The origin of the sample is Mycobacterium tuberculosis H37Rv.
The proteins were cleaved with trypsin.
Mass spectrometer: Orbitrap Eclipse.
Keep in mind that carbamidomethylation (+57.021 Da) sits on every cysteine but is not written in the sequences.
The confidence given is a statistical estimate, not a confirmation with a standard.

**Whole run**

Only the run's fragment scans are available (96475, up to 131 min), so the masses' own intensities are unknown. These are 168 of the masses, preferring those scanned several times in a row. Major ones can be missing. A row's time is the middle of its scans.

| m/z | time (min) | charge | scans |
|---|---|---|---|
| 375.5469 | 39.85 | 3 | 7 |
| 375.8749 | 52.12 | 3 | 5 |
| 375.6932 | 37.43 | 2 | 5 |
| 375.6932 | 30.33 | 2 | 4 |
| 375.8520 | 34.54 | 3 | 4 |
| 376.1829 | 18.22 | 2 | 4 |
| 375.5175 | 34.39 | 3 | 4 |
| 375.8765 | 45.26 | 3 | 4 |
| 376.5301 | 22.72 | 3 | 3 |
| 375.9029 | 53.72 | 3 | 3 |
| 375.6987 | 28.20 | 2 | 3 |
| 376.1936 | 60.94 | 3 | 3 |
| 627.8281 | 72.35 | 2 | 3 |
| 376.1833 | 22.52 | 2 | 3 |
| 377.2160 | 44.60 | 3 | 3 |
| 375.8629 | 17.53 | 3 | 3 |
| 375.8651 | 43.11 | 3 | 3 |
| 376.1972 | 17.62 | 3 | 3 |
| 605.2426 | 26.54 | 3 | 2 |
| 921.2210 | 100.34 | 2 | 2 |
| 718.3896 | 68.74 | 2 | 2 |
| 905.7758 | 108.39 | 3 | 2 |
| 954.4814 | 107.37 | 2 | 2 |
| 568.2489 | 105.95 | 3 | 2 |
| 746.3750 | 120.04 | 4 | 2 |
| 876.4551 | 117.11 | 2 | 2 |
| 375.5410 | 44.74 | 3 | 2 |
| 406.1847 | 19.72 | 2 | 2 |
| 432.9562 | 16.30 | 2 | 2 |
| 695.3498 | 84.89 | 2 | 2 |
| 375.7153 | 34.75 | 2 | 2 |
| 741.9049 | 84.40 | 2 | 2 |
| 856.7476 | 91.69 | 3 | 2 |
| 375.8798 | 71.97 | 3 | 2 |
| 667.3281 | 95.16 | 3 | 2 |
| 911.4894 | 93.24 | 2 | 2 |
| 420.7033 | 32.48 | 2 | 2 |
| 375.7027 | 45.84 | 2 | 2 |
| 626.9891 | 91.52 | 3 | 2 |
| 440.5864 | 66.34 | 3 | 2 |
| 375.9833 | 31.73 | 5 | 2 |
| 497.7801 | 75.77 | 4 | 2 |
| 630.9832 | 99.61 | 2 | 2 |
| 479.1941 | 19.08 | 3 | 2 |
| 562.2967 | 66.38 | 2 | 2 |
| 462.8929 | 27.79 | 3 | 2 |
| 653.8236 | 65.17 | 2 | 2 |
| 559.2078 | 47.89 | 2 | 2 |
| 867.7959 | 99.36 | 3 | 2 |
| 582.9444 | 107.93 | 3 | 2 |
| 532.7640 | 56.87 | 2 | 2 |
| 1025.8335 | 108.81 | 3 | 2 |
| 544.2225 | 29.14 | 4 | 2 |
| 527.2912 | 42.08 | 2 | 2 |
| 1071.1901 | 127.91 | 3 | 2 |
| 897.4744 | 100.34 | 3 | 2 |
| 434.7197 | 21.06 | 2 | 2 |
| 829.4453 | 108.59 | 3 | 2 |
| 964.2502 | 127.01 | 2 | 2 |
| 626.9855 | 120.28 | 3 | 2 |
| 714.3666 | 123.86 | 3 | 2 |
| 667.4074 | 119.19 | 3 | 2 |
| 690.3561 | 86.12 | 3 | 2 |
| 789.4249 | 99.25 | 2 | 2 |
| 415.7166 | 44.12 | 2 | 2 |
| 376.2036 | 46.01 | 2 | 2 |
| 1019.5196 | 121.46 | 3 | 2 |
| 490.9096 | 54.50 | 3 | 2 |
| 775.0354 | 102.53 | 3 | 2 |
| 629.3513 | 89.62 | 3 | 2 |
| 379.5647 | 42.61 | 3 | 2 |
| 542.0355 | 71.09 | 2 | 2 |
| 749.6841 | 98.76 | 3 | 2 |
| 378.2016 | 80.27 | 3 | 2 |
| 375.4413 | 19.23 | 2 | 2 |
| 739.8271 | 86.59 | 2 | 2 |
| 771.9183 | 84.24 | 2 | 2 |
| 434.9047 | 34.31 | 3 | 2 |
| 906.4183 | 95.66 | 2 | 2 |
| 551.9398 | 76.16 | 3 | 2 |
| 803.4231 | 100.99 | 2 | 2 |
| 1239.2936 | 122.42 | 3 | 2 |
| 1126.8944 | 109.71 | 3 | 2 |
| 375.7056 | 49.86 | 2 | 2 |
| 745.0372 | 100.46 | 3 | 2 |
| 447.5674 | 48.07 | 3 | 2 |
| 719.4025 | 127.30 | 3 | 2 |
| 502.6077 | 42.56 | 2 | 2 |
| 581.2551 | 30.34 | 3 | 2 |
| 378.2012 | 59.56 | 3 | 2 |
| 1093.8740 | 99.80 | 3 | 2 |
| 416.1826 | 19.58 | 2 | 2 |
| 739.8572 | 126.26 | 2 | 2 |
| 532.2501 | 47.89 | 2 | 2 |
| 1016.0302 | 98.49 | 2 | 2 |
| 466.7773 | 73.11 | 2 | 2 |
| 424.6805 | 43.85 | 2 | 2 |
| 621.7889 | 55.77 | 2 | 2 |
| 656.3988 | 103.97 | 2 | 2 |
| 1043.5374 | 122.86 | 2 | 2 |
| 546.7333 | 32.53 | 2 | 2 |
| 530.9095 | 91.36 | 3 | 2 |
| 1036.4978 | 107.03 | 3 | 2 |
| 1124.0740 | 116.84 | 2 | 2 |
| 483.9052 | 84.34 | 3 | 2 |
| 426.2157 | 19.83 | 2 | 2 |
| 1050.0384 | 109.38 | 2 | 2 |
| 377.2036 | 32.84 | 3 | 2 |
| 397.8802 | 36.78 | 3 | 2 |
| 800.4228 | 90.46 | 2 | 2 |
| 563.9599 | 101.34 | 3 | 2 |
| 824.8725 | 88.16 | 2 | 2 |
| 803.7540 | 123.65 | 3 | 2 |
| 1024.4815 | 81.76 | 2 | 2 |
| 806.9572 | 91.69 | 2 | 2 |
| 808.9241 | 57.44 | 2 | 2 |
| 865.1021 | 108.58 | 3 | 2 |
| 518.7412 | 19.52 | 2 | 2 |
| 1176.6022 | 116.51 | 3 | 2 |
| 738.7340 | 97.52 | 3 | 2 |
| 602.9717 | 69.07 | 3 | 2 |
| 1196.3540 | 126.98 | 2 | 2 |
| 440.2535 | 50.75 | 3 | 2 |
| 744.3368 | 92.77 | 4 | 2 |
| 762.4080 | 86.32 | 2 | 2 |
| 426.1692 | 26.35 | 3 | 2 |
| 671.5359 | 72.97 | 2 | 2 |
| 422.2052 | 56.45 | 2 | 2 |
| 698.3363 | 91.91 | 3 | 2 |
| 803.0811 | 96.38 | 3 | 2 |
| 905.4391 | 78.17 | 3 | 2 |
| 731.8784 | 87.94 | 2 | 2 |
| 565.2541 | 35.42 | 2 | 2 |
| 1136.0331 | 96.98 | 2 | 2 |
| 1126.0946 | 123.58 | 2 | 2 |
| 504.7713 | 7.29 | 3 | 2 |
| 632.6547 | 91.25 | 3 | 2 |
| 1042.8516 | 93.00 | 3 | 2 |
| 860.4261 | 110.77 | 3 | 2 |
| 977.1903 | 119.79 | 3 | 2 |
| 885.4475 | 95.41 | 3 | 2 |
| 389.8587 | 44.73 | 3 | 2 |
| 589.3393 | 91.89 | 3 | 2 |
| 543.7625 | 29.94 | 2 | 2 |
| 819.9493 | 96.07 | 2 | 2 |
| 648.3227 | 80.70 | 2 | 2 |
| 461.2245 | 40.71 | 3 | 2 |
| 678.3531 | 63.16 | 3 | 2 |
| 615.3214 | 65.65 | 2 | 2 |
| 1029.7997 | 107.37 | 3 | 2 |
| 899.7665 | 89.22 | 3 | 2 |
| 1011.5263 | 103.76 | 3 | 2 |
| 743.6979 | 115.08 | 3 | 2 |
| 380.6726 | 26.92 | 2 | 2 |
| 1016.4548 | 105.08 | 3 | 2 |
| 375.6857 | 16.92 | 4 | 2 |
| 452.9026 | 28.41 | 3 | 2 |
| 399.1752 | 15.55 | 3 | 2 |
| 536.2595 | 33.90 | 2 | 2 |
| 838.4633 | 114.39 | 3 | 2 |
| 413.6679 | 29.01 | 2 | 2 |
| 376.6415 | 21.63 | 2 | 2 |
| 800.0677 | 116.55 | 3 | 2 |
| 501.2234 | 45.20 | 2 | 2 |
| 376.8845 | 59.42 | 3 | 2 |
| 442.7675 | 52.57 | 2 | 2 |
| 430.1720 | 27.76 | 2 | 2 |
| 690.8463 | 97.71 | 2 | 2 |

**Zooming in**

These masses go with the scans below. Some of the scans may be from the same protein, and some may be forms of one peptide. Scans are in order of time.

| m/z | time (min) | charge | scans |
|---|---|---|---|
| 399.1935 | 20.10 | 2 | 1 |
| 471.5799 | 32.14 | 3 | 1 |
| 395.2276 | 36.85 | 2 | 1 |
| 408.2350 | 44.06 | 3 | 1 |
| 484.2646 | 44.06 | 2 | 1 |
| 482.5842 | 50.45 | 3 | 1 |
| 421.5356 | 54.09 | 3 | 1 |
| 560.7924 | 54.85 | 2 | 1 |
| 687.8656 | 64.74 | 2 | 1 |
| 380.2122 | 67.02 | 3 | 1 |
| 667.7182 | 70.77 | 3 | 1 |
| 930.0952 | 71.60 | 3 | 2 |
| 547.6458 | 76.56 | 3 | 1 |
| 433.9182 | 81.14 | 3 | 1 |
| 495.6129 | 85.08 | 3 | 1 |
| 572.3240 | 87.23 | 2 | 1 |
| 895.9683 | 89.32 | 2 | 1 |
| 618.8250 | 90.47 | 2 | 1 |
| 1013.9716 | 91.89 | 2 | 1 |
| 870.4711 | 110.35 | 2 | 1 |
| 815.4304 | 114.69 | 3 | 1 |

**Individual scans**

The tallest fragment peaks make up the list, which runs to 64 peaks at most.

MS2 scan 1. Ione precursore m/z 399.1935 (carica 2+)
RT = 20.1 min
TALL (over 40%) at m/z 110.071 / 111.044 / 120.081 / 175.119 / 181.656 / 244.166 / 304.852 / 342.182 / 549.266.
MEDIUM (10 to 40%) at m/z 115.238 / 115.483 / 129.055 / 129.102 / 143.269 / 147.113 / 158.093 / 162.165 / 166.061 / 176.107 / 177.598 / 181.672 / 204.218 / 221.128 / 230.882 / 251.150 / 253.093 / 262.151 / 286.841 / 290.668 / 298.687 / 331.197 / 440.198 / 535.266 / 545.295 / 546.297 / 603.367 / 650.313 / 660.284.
Ranking:
* FTSAESR: toss-up
Protein: HTH-type transcriptional regulator RamB (ramB, P9WMI1), if the peptide is right
Ion assignments:
immonium F	120.081
y(1)-NH3+	158.093
y(1)+	175.119
a(2)+	221.128
y(2)+	262.151
y(5)+	549.266
y(6)+	650.313

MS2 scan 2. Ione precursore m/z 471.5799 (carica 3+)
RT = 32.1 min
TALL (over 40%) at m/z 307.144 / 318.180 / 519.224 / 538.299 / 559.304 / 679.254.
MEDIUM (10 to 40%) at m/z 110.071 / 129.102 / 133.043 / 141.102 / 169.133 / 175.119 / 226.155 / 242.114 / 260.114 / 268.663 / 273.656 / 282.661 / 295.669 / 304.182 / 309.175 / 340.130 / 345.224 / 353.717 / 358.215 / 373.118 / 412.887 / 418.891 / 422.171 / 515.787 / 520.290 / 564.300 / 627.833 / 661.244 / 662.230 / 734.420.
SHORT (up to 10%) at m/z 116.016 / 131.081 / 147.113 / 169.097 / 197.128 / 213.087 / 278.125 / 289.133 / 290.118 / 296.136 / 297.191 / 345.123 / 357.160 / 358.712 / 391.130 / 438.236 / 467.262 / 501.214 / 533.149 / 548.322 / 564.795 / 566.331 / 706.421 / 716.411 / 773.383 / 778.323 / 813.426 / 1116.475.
Ranking:
* SAHSTVDRVDAVR: near certain
Protein: Ribonuclease E (rne, P71905)
Ion assignments:
immonium H	110.071
a(2)+	131.081
y(1)+	175.119
b(3)-H2O+	278.125
b(3)+	296.136
y(3)+	345.224
y(6)++	358.215
y(11)+++	418.891
y(9)++	515.787
y(10)++	559.304
y(11)++	627.833
y(7)-NH3+	813.426
Probably mixed in: APKPGSPVCPDCK [z=3] - y(1)+ 147.113, b(2)+ 169.097, b(3)+ 297.191, y(2)+ 307.144, y(3)+ 422.171, y(4)+ 519.224, b(6)+ 538.299, y(5)+ 679.254, b(8)+ 734.420, y(6)+ 778.323

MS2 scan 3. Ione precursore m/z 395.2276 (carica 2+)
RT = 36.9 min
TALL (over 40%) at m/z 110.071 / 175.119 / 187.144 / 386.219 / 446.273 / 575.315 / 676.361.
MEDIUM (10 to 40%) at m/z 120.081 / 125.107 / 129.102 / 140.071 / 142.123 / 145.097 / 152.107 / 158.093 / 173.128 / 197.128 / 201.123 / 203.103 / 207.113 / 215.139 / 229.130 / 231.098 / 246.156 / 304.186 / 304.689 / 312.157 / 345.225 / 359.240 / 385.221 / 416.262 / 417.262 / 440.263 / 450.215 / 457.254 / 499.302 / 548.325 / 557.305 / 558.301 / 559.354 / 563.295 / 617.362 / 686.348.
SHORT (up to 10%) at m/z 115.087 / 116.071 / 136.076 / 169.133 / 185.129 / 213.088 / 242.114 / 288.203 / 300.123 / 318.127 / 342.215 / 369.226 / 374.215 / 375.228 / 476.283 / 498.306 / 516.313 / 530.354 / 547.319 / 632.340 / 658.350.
Ranking:
* LTESLAR: near certain
Protein: Ribonuclease E (rne, P71905)
Ion assignments:
y(1)-NH3+	158.093
internal SL-CO	173.128
y(1)+	175.119
internal LA	185.129
a(2)+	187.144
b(2)-H2O+	197.128
internal SL	201.123
internal TE-CO	203.103
internal TE-H2O	213.088
b(2)+	215.139
y(2)-NH3+	229.130
internal TE	231.098
y(2)+	246.156
internal TES	318.127
y(3)-NH3+	342.215
y(3)+	359.240
precursor-H2O++	386.219
y(4)+	446.273
y(5)-H2O+	557.305
y(5)+	575.315
y(6)-H2O+	658.350
y(6)+	676.361
Probably mixed in: LRDIHATSIR [z=3] - y(2)+ 288.203, b(3)+ 385.221, y(4)+ 476.283, b(4)+ 498.306, y(5)+ 547.319

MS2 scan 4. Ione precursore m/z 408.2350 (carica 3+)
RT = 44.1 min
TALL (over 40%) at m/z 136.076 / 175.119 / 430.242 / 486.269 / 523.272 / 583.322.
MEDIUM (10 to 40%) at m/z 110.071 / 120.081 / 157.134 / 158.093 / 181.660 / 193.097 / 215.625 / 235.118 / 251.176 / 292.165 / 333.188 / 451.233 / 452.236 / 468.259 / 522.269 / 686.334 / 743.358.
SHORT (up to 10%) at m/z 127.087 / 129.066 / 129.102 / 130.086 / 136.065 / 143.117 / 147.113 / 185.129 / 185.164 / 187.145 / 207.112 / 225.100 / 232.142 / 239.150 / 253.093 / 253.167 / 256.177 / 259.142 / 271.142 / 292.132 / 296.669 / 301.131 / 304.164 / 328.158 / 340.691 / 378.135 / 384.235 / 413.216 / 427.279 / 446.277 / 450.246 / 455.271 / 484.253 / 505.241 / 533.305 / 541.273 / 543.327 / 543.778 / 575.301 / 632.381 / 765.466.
Ranking:
* VRTEPPLPGTR: near certain
Protein: Ribonuclease E (rne, P71905)
Ion assignments:
b(2)-NH3++	120.081
y(1)-NH3+	158.093
y(1)+	175.119
y(4)-NH3++	207.112
y(4)++	215.625
b(2)-NH3+	239.150
b(2)+	256.177
y(2)-NH3+	259.142
b(5)++	292.165
y(3)+	333.188
b(6)++	340.691
y(4)-NH3+	413.216
y(4)+	430.242
b(4)-H2O+	468.259
internal RTEP	484.253
b(4)+	486.269
y(5)+	543.327
b(5)+	583.322

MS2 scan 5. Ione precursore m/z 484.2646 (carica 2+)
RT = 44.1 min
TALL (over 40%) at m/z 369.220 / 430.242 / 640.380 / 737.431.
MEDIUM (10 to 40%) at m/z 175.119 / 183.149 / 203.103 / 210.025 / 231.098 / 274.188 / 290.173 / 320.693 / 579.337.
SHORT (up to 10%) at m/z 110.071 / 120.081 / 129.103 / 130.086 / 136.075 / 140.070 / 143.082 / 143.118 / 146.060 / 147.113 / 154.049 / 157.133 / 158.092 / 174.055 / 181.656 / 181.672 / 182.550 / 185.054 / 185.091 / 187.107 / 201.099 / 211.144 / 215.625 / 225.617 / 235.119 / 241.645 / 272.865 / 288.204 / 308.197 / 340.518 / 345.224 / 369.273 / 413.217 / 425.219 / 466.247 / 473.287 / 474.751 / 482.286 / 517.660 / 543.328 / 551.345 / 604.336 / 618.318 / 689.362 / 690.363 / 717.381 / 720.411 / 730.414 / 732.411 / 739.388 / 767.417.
Compared with scan 4, this peptide measures about 255.17 Da lighter. The peaks in common include scan 4's y(1)+, y(4)+, y(4)++ and y(5)+. Shifted by that mass: that scan's b(4)+ to 231.098 (b(2)+ here).
Ranking:
* TEPPLPGTR: near certain
Protein: Ribonuclease E (rne, P71905)
Ion assignments:
y(1)-NH3+	158.092
y(1)+	175.119
internal PL-CO	183.149
a(2)+	203.103
internal PL	211.144
y(4)++	215.625
b(2)+	231.098
internal PPL	308.197
y(6)++	320.693
y(7)++	369.220
y(4)-NH3+	413.217
y(4)+	430.242
y(5)+	543.328
y(6)+	640.380
y(7)-NH3+	720.411
y(7)+	737.431

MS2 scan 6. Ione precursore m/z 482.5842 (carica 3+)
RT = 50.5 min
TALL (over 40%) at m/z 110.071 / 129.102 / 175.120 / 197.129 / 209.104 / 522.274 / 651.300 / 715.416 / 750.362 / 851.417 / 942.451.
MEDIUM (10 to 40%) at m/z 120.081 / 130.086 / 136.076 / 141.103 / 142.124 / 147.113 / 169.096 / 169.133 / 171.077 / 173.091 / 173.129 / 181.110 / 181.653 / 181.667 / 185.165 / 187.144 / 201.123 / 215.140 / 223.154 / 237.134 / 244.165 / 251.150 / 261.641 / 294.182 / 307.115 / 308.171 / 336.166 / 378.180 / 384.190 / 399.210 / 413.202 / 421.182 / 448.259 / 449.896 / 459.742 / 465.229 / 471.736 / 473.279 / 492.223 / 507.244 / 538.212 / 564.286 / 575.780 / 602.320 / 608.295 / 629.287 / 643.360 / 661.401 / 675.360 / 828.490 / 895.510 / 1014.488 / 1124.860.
Ranking:
* VPVHAPGEHPMFK: near certain
Protein: Ribonuclease E (rne, P71905)
Ion assignments:
immonium H	110.071
immonium F	120.081
y(1)-H2O+	129.102
y(1)-NH3+	130.086
y(1)+	147.113
a(2)+	169.133
b(2)+	197.129
y(4)++	261.641
y(2)+	294.182
internal VHA	308.171
y(10)+++	384.190
internal PGEH	421.182
y(9)++	507.244
y(4)+	522.274
y(10)++	575.780
y(8)+	942.451

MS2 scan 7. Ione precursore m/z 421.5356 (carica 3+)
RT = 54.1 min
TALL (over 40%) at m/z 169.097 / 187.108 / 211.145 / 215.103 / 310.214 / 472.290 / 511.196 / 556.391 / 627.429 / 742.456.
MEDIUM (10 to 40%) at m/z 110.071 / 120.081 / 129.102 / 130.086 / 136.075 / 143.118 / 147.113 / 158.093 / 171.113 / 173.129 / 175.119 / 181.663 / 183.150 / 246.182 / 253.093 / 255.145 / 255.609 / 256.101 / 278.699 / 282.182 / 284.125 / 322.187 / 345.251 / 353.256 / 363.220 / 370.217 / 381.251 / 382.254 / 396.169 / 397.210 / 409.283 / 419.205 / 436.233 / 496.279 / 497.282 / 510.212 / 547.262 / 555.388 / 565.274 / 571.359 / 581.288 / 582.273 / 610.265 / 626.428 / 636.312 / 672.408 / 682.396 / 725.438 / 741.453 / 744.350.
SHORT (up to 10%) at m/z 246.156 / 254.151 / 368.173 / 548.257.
Ranking:
* QFHDVAENFR: near certain
Protein: HTH-type transcriptional regulator RamB (ramB, P9WMI1)
Ion assignments:
immonium H	110.071
immonium F	120.081
y(1)-NH3+	158.093
y(1)+	175.119
b(4)-H2O++	255.609
b(4)-NH3++	256.101
y(2)+	322.187
b(3)-NH3+	396.169
y(3)-NH3+	419.205
y(3)+	436.233
b(4)-H2O+	510.212
b(4)-NH3+	511.196
y(4)-H2O+	547.262
y(4)+	565.274
b(5)-NH3+	610.265
y(5)+	636.312
Probably mixed in: VDAPIVVK [z=2] - y(1)+ 147.113, b(2)+ 215.103, y(2)+ 246.182, y(3)+ 345.251, b(5)+ 496.279, y(5)+ 555.388, y(6)+ 626.428, y(7)+ 741.453

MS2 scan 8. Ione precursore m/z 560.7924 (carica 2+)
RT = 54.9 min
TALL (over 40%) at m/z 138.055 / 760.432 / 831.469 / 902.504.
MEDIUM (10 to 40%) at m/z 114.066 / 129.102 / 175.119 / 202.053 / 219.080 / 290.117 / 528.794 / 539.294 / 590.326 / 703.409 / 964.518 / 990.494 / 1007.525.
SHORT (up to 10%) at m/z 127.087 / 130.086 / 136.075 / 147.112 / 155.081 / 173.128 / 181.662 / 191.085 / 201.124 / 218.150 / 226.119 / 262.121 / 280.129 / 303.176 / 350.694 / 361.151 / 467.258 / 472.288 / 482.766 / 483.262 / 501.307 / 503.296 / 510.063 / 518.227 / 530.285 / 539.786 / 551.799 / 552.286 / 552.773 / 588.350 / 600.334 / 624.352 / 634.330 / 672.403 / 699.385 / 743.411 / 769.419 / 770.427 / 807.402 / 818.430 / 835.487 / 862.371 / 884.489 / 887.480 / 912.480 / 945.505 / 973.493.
Ranking:
* AM[Oxidation]AAGLSSLAGR: near certain
Protein: Ribonuclease E (rne, P71905)
Ion assignments:
b(2)-CH4SO+	155.081
internal LS-CO	173.128
y(1)+	175.119
a(2)+	191.085
internal LS	201.124
b(2)+	219.080
b(3)-CH4SO+	226.119
a(3)+	262.121
b(3)+	290.117
y(3)+	303.176
b(4)+	361.151
b(6)-CH4SO+	467.258
y(5)+	503.296
precursor-CH4SO++	528.794
y(6)+	590.326
y(7)+	703.409
y(8)-NH3+	743.411
y(8)+	760.432
y(9)+	831.469
y(10)-H2O+	884.489
y(10)+	902.504

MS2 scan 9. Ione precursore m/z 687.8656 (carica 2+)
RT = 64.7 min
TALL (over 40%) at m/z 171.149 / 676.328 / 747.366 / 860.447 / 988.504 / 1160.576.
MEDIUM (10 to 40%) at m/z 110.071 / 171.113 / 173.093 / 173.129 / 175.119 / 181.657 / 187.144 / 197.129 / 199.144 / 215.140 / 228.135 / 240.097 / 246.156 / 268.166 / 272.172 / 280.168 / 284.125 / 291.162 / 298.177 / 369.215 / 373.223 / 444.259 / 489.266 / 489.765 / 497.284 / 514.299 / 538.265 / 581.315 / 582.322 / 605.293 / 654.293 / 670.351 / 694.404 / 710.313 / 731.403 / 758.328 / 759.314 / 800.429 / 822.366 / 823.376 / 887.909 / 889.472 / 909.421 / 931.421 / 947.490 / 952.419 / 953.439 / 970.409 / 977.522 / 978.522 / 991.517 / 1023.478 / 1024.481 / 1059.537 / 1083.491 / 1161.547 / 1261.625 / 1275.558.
Ranking:
* ITTAQLAAATEER: near certain
Protein: HTH-type transcriptional regulator RamB (ramB, P9WMI1)
Ion assignments:
y(1)+	175.119
a(2)+	187.144
b(2)-H2O+	197.129
b(2)+	215.140
b(3)-H2O+	298.177
b(4)-H2O+	369.215
y(5)+	605.293
y(6)+	676.328
y(7)+	747.366
y(8)+	860.447
y(9)+	988.504
y(10)+	1059.537
y(11)+	1160.576
y(12)+	1261.625
Probably mixed in: VVSLQQEDHAELGDYEAR [z=3] - b(2)+ 199.144, y(2)+ 246.156, y(4)+ 538.265, y(6)+ 710.313, y(9)+ 1023.478, y(11)+ 1275.558

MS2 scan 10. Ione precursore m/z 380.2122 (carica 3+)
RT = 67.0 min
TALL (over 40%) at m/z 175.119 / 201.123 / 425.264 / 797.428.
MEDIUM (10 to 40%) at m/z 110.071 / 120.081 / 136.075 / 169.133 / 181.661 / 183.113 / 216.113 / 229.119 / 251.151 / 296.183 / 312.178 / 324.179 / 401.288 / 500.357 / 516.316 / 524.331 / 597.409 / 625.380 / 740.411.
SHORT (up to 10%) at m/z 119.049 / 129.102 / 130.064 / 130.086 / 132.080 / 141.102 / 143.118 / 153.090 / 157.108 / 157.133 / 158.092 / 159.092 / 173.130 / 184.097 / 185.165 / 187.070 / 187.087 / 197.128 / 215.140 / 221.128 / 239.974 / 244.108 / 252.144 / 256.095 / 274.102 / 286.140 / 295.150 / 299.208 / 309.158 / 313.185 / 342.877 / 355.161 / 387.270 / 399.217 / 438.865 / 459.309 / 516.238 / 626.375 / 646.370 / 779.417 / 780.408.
Ranking:
* IDLGDTVLHR: near certain
Protein: HTH-type transcriptional regulator RamB (ramB, P9WMI1)
Ion assignments:
immonium H	110.071
y(1)-H2O+	157.108
y(1)-NH3+	158.092
y(1)+	175.119
a(2)+	201.123
b(2)+	229.119
internal LH	251.151
internal GDT-H2O	256.095
internal GDT	274.102
internal DLG	286.140
y(2)-NH3+	295.150
y(2)+	312.178
y(3)+	425.264
y(4)+	524.331
y(5)+	625.380
y(6)+	740.411
y(7)-H2O+	779.417
y(7)-NH3+	780.408
y(7)+	797.428

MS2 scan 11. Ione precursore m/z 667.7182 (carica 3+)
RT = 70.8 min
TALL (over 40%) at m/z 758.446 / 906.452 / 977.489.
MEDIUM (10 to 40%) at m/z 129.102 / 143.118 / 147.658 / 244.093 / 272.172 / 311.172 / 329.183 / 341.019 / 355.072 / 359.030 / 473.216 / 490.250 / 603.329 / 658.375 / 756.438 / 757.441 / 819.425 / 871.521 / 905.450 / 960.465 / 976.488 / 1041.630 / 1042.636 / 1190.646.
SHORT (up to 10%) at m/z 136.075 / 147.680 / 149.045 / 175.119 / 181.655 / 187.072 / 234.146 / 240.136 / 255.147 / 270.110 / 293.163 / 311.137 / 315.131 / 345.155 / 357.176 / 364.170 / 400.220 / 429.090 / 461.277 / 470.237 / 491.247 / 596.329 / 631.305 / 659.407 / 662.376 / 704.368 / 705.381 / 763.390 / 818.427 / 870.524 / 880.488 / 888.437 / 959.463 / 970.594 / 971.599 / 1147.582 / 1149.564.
Ranking:
* KIEQALKPGDYVVVQVSK: very likely
Protein: Ribonuclease E (rne, P71905)
Ion assignments:
y(1)-H2O+	129.102
immonium Y	136.075
y(2)+	234.146
y(4)+	461.277
y(6)+	659.407
y(16)++	880.488
y(11)+	1190.646

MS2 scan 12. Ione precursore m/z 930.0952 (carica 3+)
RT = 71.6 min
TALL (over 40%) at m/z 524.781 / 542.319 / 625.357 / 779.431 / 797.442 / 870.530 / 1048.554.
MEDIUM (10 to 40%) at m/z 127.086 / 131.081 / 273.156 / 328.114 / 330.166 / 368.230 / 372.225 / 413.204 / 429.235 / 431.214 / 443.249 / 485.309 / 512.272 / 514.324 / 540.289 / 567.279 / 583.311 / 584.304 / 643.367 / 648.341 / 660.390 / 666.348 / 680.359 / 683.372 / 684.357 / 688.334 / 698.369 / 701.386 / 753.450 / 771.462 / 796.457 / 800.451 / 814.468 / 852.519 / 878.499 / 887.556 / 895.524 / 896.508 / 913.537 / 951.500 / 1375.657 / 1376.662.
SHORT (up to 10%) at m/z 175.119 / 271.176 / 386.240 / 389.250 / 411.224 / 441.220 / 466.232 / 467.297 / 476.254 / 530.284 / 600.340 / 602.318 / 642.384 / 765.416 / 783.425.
Ranking:
* SASGDDNDAALEGPLPDDPPNTVVHER: toss-up
Protein: Ribonuclease E (rne, P71905), if the peptide is right
Ion assignments:
a(2)+	131.081
y(1)+	175.119
y(3)+	441.220
y(8)++	476.254
y(9)++	524.781
y(4)+	540.289
y(12)++	688.334
y(8)+	951.500
y(9)+	1048.554
y(12)+	1375.657
y(12)+ 13C	1376.662

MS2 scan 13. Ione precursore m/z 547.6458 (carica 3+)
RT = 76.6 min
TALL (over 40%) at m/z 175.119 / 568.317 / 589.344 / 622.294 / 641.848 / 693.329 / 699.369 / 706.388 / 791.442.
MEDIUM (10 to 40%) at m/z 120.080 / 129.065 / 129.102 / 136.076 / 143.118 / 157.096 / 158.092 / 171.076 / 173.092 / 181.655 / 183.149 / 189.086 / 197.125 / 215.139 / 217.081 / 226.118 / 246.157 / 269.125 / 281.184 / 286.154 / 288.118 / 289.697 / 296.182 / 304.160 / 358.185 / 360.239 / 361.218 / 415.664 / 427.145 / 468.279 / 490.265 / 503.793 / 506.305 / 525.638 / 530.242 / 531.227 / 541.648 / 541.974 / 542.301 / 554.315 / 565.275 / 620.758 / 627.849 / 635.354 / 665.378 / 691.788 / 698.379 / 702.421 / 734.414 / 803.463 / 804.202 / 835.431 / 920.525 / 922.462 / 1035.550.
Ranking:
* RRPPVLSEAEFLAR: near certain
Protein: Ribonuclease E (rne, P71905)
Ion assignments:
immonium F	120.080
y(1)-NH3+	158.092
y(1)+	175.119
internal SE-CO	189.086
b(3)-NH3++	197.125
internal SE	217.081
y(2)+	246.157
internal SEA	288.118
b(2)-NH3+	296.182
b(6)++	360.239
b(8)++	468.279
b(9)++	503.793
y(4)+	506.305
precursor-H2O+++	541.648
precursor-NH3+++	541.974
b(10)++	568.317
y(5)+	635.354
b(11)++	641.848
b(12)++	698.379
y(6)+	706.388
y(13)-NH3++	734.414
y(7)+	835.431
y(8)+	922.462
y(9)+	1035.550

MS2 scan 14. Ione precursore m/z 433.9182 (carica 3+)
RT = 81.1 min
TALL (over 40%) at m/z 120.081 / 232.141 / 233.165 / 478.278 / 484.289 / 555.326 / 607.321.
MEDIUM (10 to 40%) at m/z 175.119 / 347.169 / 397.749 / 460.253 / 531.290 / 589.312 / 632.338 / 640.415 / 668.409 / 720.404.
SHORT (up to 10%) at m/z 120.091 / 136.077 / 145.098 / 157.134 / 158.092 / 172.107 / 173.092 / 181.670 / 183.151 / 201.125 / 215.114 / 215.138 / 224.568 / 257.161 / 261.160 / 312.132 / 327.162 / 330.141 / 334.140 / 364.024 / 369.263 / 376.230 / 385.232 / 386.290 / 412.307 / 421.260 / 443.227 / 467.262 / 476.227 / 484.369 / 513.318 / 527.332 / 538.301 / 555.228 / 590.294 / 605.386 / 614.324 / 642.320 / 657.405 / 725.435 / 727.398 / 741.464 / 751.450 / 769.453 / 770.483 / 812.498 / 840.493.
Ranking:
* RVLDALTALDGR: near certain
Protein: Ribonuclease E (rne, P71905)
Ion assignments:
b(2)-NH3++	120.081
internal TA-CO	145.098
y(1)-NH3+	158.092
internal TA	173.092
y(1)+	175.119
y(2)-NH3+	215.114
internal LT	215.138
y(2)+	232.141
y(3)-NH3+	330.141
y(3)+	347.169
b(3)+	369.263
b(7)-H2O++	376.230
b(7)++	385.232
y(4)-NH3+	443.227
y(4)+	460.253
b(4)-NH3+	467.262
b(4)+	484.289
a(5)+	527.332
y(5)+	531.290
b(5)-NH3+	538.301
b(5)+	555.326
y(6)-H2O+	614.324
y(6)+	632.338
a(6)+	640.415
b(6)+	668.409
a(7)+	741.464
b(7)-H2O+	751.450
b(7)+	769.453
a(8)+	812.498
b(8)+	840.493
Probably mixed in: FLEGFVR [z=2] - b(2)+ 261.160, y(3)+ 421.260, y(4)+ 478.278, y(5)+ 607.321, y(6)+ 720.404

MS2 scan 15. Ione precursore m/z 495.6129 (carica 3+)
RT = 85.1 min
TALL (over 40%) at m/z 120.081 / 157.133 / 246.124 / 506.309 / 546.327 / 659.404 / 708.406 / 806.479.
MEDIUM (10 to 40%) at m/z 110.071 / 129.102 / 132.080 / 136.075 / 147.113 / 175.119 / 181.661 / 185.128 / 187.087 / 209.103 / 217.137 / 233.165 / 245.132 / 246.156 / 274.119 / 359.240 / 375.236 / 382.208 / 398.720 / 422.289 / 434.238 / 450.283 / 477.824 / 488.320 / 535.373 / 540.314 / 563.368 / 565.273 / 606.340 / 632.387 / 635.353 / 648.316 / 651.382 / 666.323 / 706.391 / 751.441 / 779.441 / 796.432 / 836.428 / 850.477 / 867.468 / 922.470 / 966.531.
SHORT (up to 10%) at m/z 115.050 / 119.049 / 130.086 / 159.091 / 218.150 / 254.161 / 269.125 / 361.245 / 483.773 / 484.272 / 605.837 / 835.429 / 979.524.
Compared with scan 13, this peptide measures about 156.10 Da lighter. The peaks in common include that scan's y(1)+, y(2)+, y(4)+, y(5)+, y(6)+, y(7)+ and y(8)+.
Ranking:
* RPPVLSEAEFLAR: near certain
Protein: Ribonuclease E (rne, P71905)
Ion assignments:
immonium F	120.081
y(1)+	175.119
y(2)+	246.156
b(2)+	254.161
y(3)+	359.240
a(4)+	422.289
b(4)+	450.283
y(4)+	506.309
a(5)+	535.373
b(5)+	563.368
b(6)-H2O+	632.387
y(5)+	635.353
y(6)+	706.391
b(7)+	779.441
y(7)+	835.429
b(8)+	850.477
y(8)+	922.470
b(9)+	979.524
Probably mixed in: HAIGADTLGYISLR [z=3] - b(2)+ 209.103, y(3)+ 375.236, y(4)+ 488.320, b(6)+ 565.273, y(5)+ 651.382, b(7)+ 666.323, y(6)+ 708.406, b(9)+ 836.428

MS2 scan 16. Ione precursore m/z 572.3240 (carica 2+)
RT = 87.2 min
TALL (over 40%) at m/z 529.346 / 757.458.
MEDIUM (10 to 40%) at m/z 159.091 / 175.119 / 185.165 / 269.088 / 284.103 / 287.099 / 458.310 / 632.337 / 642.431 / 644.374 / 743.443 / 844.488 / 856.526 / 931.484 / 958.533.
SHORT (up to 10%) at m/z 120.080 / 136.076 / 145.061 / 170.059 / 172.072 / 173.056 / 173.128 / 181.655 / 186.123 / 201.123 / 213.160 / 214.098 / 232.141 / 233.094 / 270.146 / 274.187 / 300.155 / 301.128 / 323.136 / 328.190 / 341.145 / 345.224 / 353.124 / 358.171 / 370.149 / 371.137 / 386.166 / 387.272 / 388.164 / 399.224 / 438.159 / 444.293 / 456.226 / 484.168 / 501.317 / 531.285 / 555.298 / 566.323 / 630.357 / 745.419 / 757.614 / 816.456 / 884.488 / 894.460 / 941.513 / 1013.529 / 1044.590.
Against scan 14, the neutral mass is about 156.10 Da lighter. Recurring here: scan 14's y(1)+, y(2)+, y(5)+ and y(6)+. Shifted by that mass: scan 14's b(3)+ to 213.160 (b(2)+ here), b(4)+ to 328.190 (b(3)+ here), b(5)+ to 399.224 (b(4)+ here).
Ranking:
* VLDALTALDGR: very likely
Protein: Ribonuclease E (rne, P71905)
Ion assignments:
y(1)+	175.119
a(2)+	185.165
b(2)+	213.160
y(2)+	232.141
b(3)+	328.190
b(4)+	399.224
y(5)+	531.285
y(6)+	632.337
y(7)+	745.419
y(8)+	816.456
y(9)+	931.484
Probably mixed in: DGNVDLAALVR [z=2] - b(2)+ 173.056, y(2)+ 274.187, b(3)+ 287.099, b(4)+ 386.166, y(3)+ 387.272, y(4)+ 458.310, y(5)+ 529.346, y(6)+ 642.431, y(7)+ 757.458, y(8)+ 856.526

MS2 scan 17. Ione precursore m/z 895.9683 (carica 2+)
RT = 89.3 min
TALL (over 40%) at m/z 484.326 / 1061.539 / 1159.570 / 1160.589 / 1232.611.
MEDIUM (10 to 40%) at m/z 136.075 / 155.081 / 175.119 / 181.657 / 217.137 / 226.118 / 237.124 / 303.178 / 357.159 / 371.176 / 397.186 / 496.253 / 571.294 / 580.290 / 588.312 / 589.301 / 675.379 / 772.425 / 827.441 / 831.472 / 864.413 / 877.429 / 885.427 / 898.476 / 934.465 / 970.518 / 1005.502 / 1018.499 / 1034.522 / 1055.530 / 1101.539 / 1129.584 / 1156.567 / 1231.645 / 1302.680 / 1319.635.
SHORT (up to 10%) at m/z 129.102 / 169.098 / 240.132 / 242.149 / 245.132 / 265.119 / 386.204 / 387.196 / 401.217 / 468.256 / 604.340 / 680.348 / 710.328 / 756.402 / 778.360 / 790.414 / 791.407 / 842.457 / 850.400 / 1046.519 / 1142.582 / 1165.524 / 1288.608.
Ranking:
* MIGSVAAVYANNDPVLR picked at isotope +1: near certain
Protein: Possible transcriptional regulatory protein (Probably TetR-family) (Rv3058c, P95100)
Ion assignments:
immonium Y	136.075
y(1)+	175.119
a(2)+	217.137
internal VAA	242.149
b(2)+	245.132
b(4)-H2O+	371.176
y(4)+	484.326
y(7)+	827.441
y(8)+	898.476
y(9)+	1061.539
y(11)+	1231.645
b(13)-H2O+	1288.608
y(12)+	1302.680

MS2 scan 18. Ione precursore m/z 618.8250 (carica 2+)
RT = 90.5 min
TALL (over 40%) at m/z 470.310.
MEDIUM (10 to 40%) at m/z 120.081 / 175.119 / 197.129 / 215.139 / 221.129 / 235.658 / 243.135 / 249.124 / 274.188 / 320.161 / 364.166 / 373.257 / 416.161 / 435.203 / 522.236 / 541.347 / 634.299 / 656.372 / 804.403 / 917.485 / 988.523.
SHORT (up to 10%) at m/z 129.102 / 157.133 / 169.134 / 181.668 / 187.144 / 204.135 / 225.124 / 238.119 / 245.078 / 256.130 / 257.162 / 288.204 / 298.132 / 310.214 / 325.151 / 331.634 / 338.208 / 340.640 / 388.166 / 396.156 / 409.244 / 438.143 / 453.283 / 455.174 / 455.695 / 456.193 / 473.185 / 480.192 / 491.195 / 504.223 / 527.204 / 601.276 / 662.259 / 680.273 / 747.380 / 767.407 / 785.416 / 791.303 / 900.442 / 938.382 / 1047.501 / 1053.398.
Ranking:
* TFAIGLGCELR: near certain
Protein: HTH-type transcriptional regulator RamB (ramB, P9WMI1)
Ion assignments:
immonium F	120.081
y(1)+	175.119
a(2)+	221.129
b(2)+	249.124
y(2)+	288.204
b(3)+	320.161
internal GLGC	388.166
y(5)+	634.299
y(6)+	747.380
y(7)+	804.403
y(8)+	917.485
y(9)+	988.523

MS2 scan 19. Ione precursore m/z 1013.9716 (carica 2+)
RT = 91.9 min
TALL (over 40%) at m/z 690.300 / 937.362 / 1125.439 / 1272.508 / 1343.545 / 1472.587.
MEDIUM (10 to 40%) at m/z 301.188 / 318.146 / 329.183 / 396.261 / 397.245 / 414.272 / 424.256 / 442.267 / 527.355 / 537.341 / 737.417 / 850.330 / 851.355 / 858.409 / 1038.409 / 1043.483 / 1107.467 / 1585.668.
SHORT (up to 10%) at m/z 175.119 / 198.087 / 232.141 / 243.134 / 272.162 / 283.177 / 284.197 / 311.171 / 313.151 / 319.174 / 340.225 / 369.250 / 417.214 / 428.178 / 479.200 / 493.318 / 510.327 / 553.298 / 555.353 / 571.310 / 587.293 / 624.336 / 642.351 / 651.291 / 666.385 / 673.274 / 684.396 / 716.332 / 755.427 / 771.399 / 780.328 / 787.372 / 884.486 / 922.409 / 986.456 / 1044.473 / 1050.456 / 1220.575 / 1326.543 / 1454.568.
Ranking:
* LGTGLIEAFSTSCPNCSGR: near certain
Protein: Ribonuclease E (rne, P71905)
Ion assignments:
y(1)+	175.119
y(2)+	232.141
internal IE	243.134
b(3)+	272.162
internal GLI	284.197
a(4)+	301.188
b(4)-H2O+	311.171
y(3)+	319.174
b(4)+	329.183
a(5)+	414.272
b(5)-H2O+	424.256
b(5)+	442.267
y(4)+	479.200
a(6)+	527.355
b(6)-H2O+	537.341
b(6)+	555.353
b(7)-H2O+	666.385
y(6)-NH3+	673.274
b(7)+	684.396
y(6)+	690.300
b(8)-H2O+	737.417
b(8)+	755.427
y(7)+	850.330
b(9)-H2O+	884.486
y(8)+	937.362
y(9)+	1038.409
y(10)+	1125.439
y(11)+	1272.508
y(12)+	1343.545
y(13)-H2O+	1454.568
y(13)+	1472.587
y(14)+	1585.668

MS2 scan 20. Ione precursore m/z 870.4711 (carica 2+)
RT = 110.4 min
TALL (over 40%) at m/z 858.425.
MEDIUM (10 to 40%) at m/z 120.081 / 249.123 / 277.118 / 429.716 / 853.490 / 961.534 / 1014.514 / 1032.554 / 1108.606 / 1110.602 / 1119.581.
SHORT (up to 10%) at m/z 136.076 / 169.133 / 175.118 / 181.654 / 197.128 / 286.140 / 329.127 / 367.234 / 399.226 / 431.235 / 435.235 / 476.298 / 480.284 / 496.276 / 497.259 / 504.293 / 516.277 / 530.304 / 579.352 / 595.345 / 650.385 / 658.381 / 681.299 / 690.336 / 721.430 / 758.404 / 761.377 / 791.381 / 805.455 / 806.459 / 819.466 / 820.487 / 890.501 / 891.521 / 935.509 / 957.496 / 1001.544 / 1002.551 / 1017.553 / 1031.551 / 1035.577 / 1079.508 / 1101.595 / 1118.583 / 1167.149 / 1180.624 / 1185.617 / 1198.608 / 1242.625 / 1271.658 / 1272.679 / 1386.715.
Ranking:
* LGLANYFAAATVLPYR: very likely
Protein: HTH-type transcriptional regulator RamB (ramB, P9WMI1)
Ion assignments:
immonium F	120.081
immonium Y	136.076
y(1)+	175.118
y(3)+	435.235
y(4)-H2O+	530.304
b(7)-H2O+	761.377
y(7)+	819.466
y(8)+	890.501
y(9)+	961.534
y(10)+	1108.606
y(11)+	1271.658

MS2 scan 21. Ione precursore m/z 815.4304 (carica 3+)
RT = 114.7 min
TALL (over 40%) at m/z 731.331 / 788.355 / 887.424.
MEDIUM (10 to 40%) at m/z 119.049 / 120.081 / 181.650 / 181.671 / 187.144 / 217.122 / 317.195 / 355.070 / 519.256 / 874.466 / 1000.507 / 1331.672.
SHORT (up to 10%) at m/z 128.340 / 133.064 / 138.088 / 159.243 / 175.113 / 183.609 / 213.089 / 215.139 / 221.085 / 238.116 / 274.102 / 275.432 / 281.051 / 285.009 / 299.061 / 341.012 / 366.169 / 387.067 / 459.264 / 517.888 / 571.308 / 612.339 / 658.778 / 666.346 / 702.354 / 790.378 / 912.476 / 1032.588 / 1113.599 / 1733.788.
Ranking:
* TLAATTALMLTGDALLVGPDSDAAR: very likely
Protein: Possible transcriptional regulatory protein (Probably TetR-family) (Rv3058c, P95100)
Ion assignments:
a(2)+	187.144
internal PD	213.089
b(2)+	215.139
internal TGD	274.102
y(3)+	317.195
y(7)++	366.169
internal LMLT	459.264
y(5)+	519.256
b(7)-H2O+	612.339
y(7)+	731.331
y(8)+	788.355
b(9)+	874.466
y(9)+	887.424
y(10)+	1000.507
y(11)+	1113.599
b(14)+	1331.672

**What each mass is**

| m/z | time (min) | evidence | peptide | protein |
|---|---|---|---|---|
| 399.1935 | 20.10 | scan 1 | FTSAESR (uncertain) | ramB, if the peptide is right |
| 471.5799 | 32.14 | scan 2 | SAHSTVDRVDAVR | rne |
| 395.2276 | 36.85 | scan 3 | LTESLAR | rne |
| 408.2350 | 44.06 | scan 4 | VRTEPPLPGTR | rne |
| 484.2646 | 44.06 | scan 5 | TEPPLPGTR | rne |
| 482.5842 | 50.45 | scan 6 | VPVHAPGEHPMFK | rne |
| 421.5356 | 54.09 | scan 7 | QFHDVAENFR | ramB |
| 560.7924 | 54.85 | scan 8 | AM[Oxidation]AAGLSSLAGR | rne |
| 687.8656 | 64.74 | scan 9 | ITTAQLAAATEER | ramB |
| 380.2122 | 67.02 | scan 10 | IDLGDTVLHR | ramB |
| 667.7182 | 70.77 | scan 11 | KIEQALKPGDYVVVQVSK | rne |
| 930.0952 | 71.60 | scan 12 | SASGDDNDAALEGPLPDDPPNTVVHER (uncertain) | rne, if the peptide is right |
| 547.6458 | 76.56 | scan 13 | RRPPVLSEAEFLAR | rne |
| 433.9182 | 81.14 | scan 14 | RVLDALTALDGR | rne |
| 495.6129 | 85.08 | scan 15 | RPPVLSEAEFLAR | rne |
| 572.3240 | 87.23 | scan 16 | VLDALTALDGR | rne |
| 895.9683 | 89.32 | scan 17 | MIGSVAAVYANNDPVLR picked at isotope +1 | Possible transcriptional regulatory protein (Probably TetR-family) (P95100) |
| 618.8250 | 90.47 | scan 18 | TFAIGLGCELR | ramB |
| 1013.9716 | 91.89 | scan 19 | LGTGLIEAFSTSCPNCSGR | rne |
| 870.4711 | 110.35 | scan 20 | LGLANYFAAATVLPYR | ramB |
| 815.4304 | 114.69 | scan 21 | TLAATTALMLTGDALLVGPDSDAAR | Possible transcriptional regulatory protein (Probably TetR-family) (P95100) |

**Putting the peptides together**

- Scans 2, 3, 4, 5, 6, 8, 11, 13, 14, 15, 16 and 19: 12 peptides of Ribonuclease E (rne, P71905). These scans cover residues 38-49, 52-64, 312-325, 339-349, 423-440, 708-714, 737-755 and 801-825 of its 953 residues. Scan 12 may belong here too.
- Scans 7, 9, 10, 18 and 20: 5 peptides of HTH-type transcriptional regulator RamB (ramB, P9WMI1). These scans cover residues 117-129, 198-207, 263-288 and 399-409 of its 474 residues. Scan 1 may belong here too.
- Scans 17 and 21: 2 peptides of Possible transcriptional regulatory protein (Probably TetR-family) (Rv3058c, P95100). These scans cover residues 103-119 and 172-196 of its 216 residues.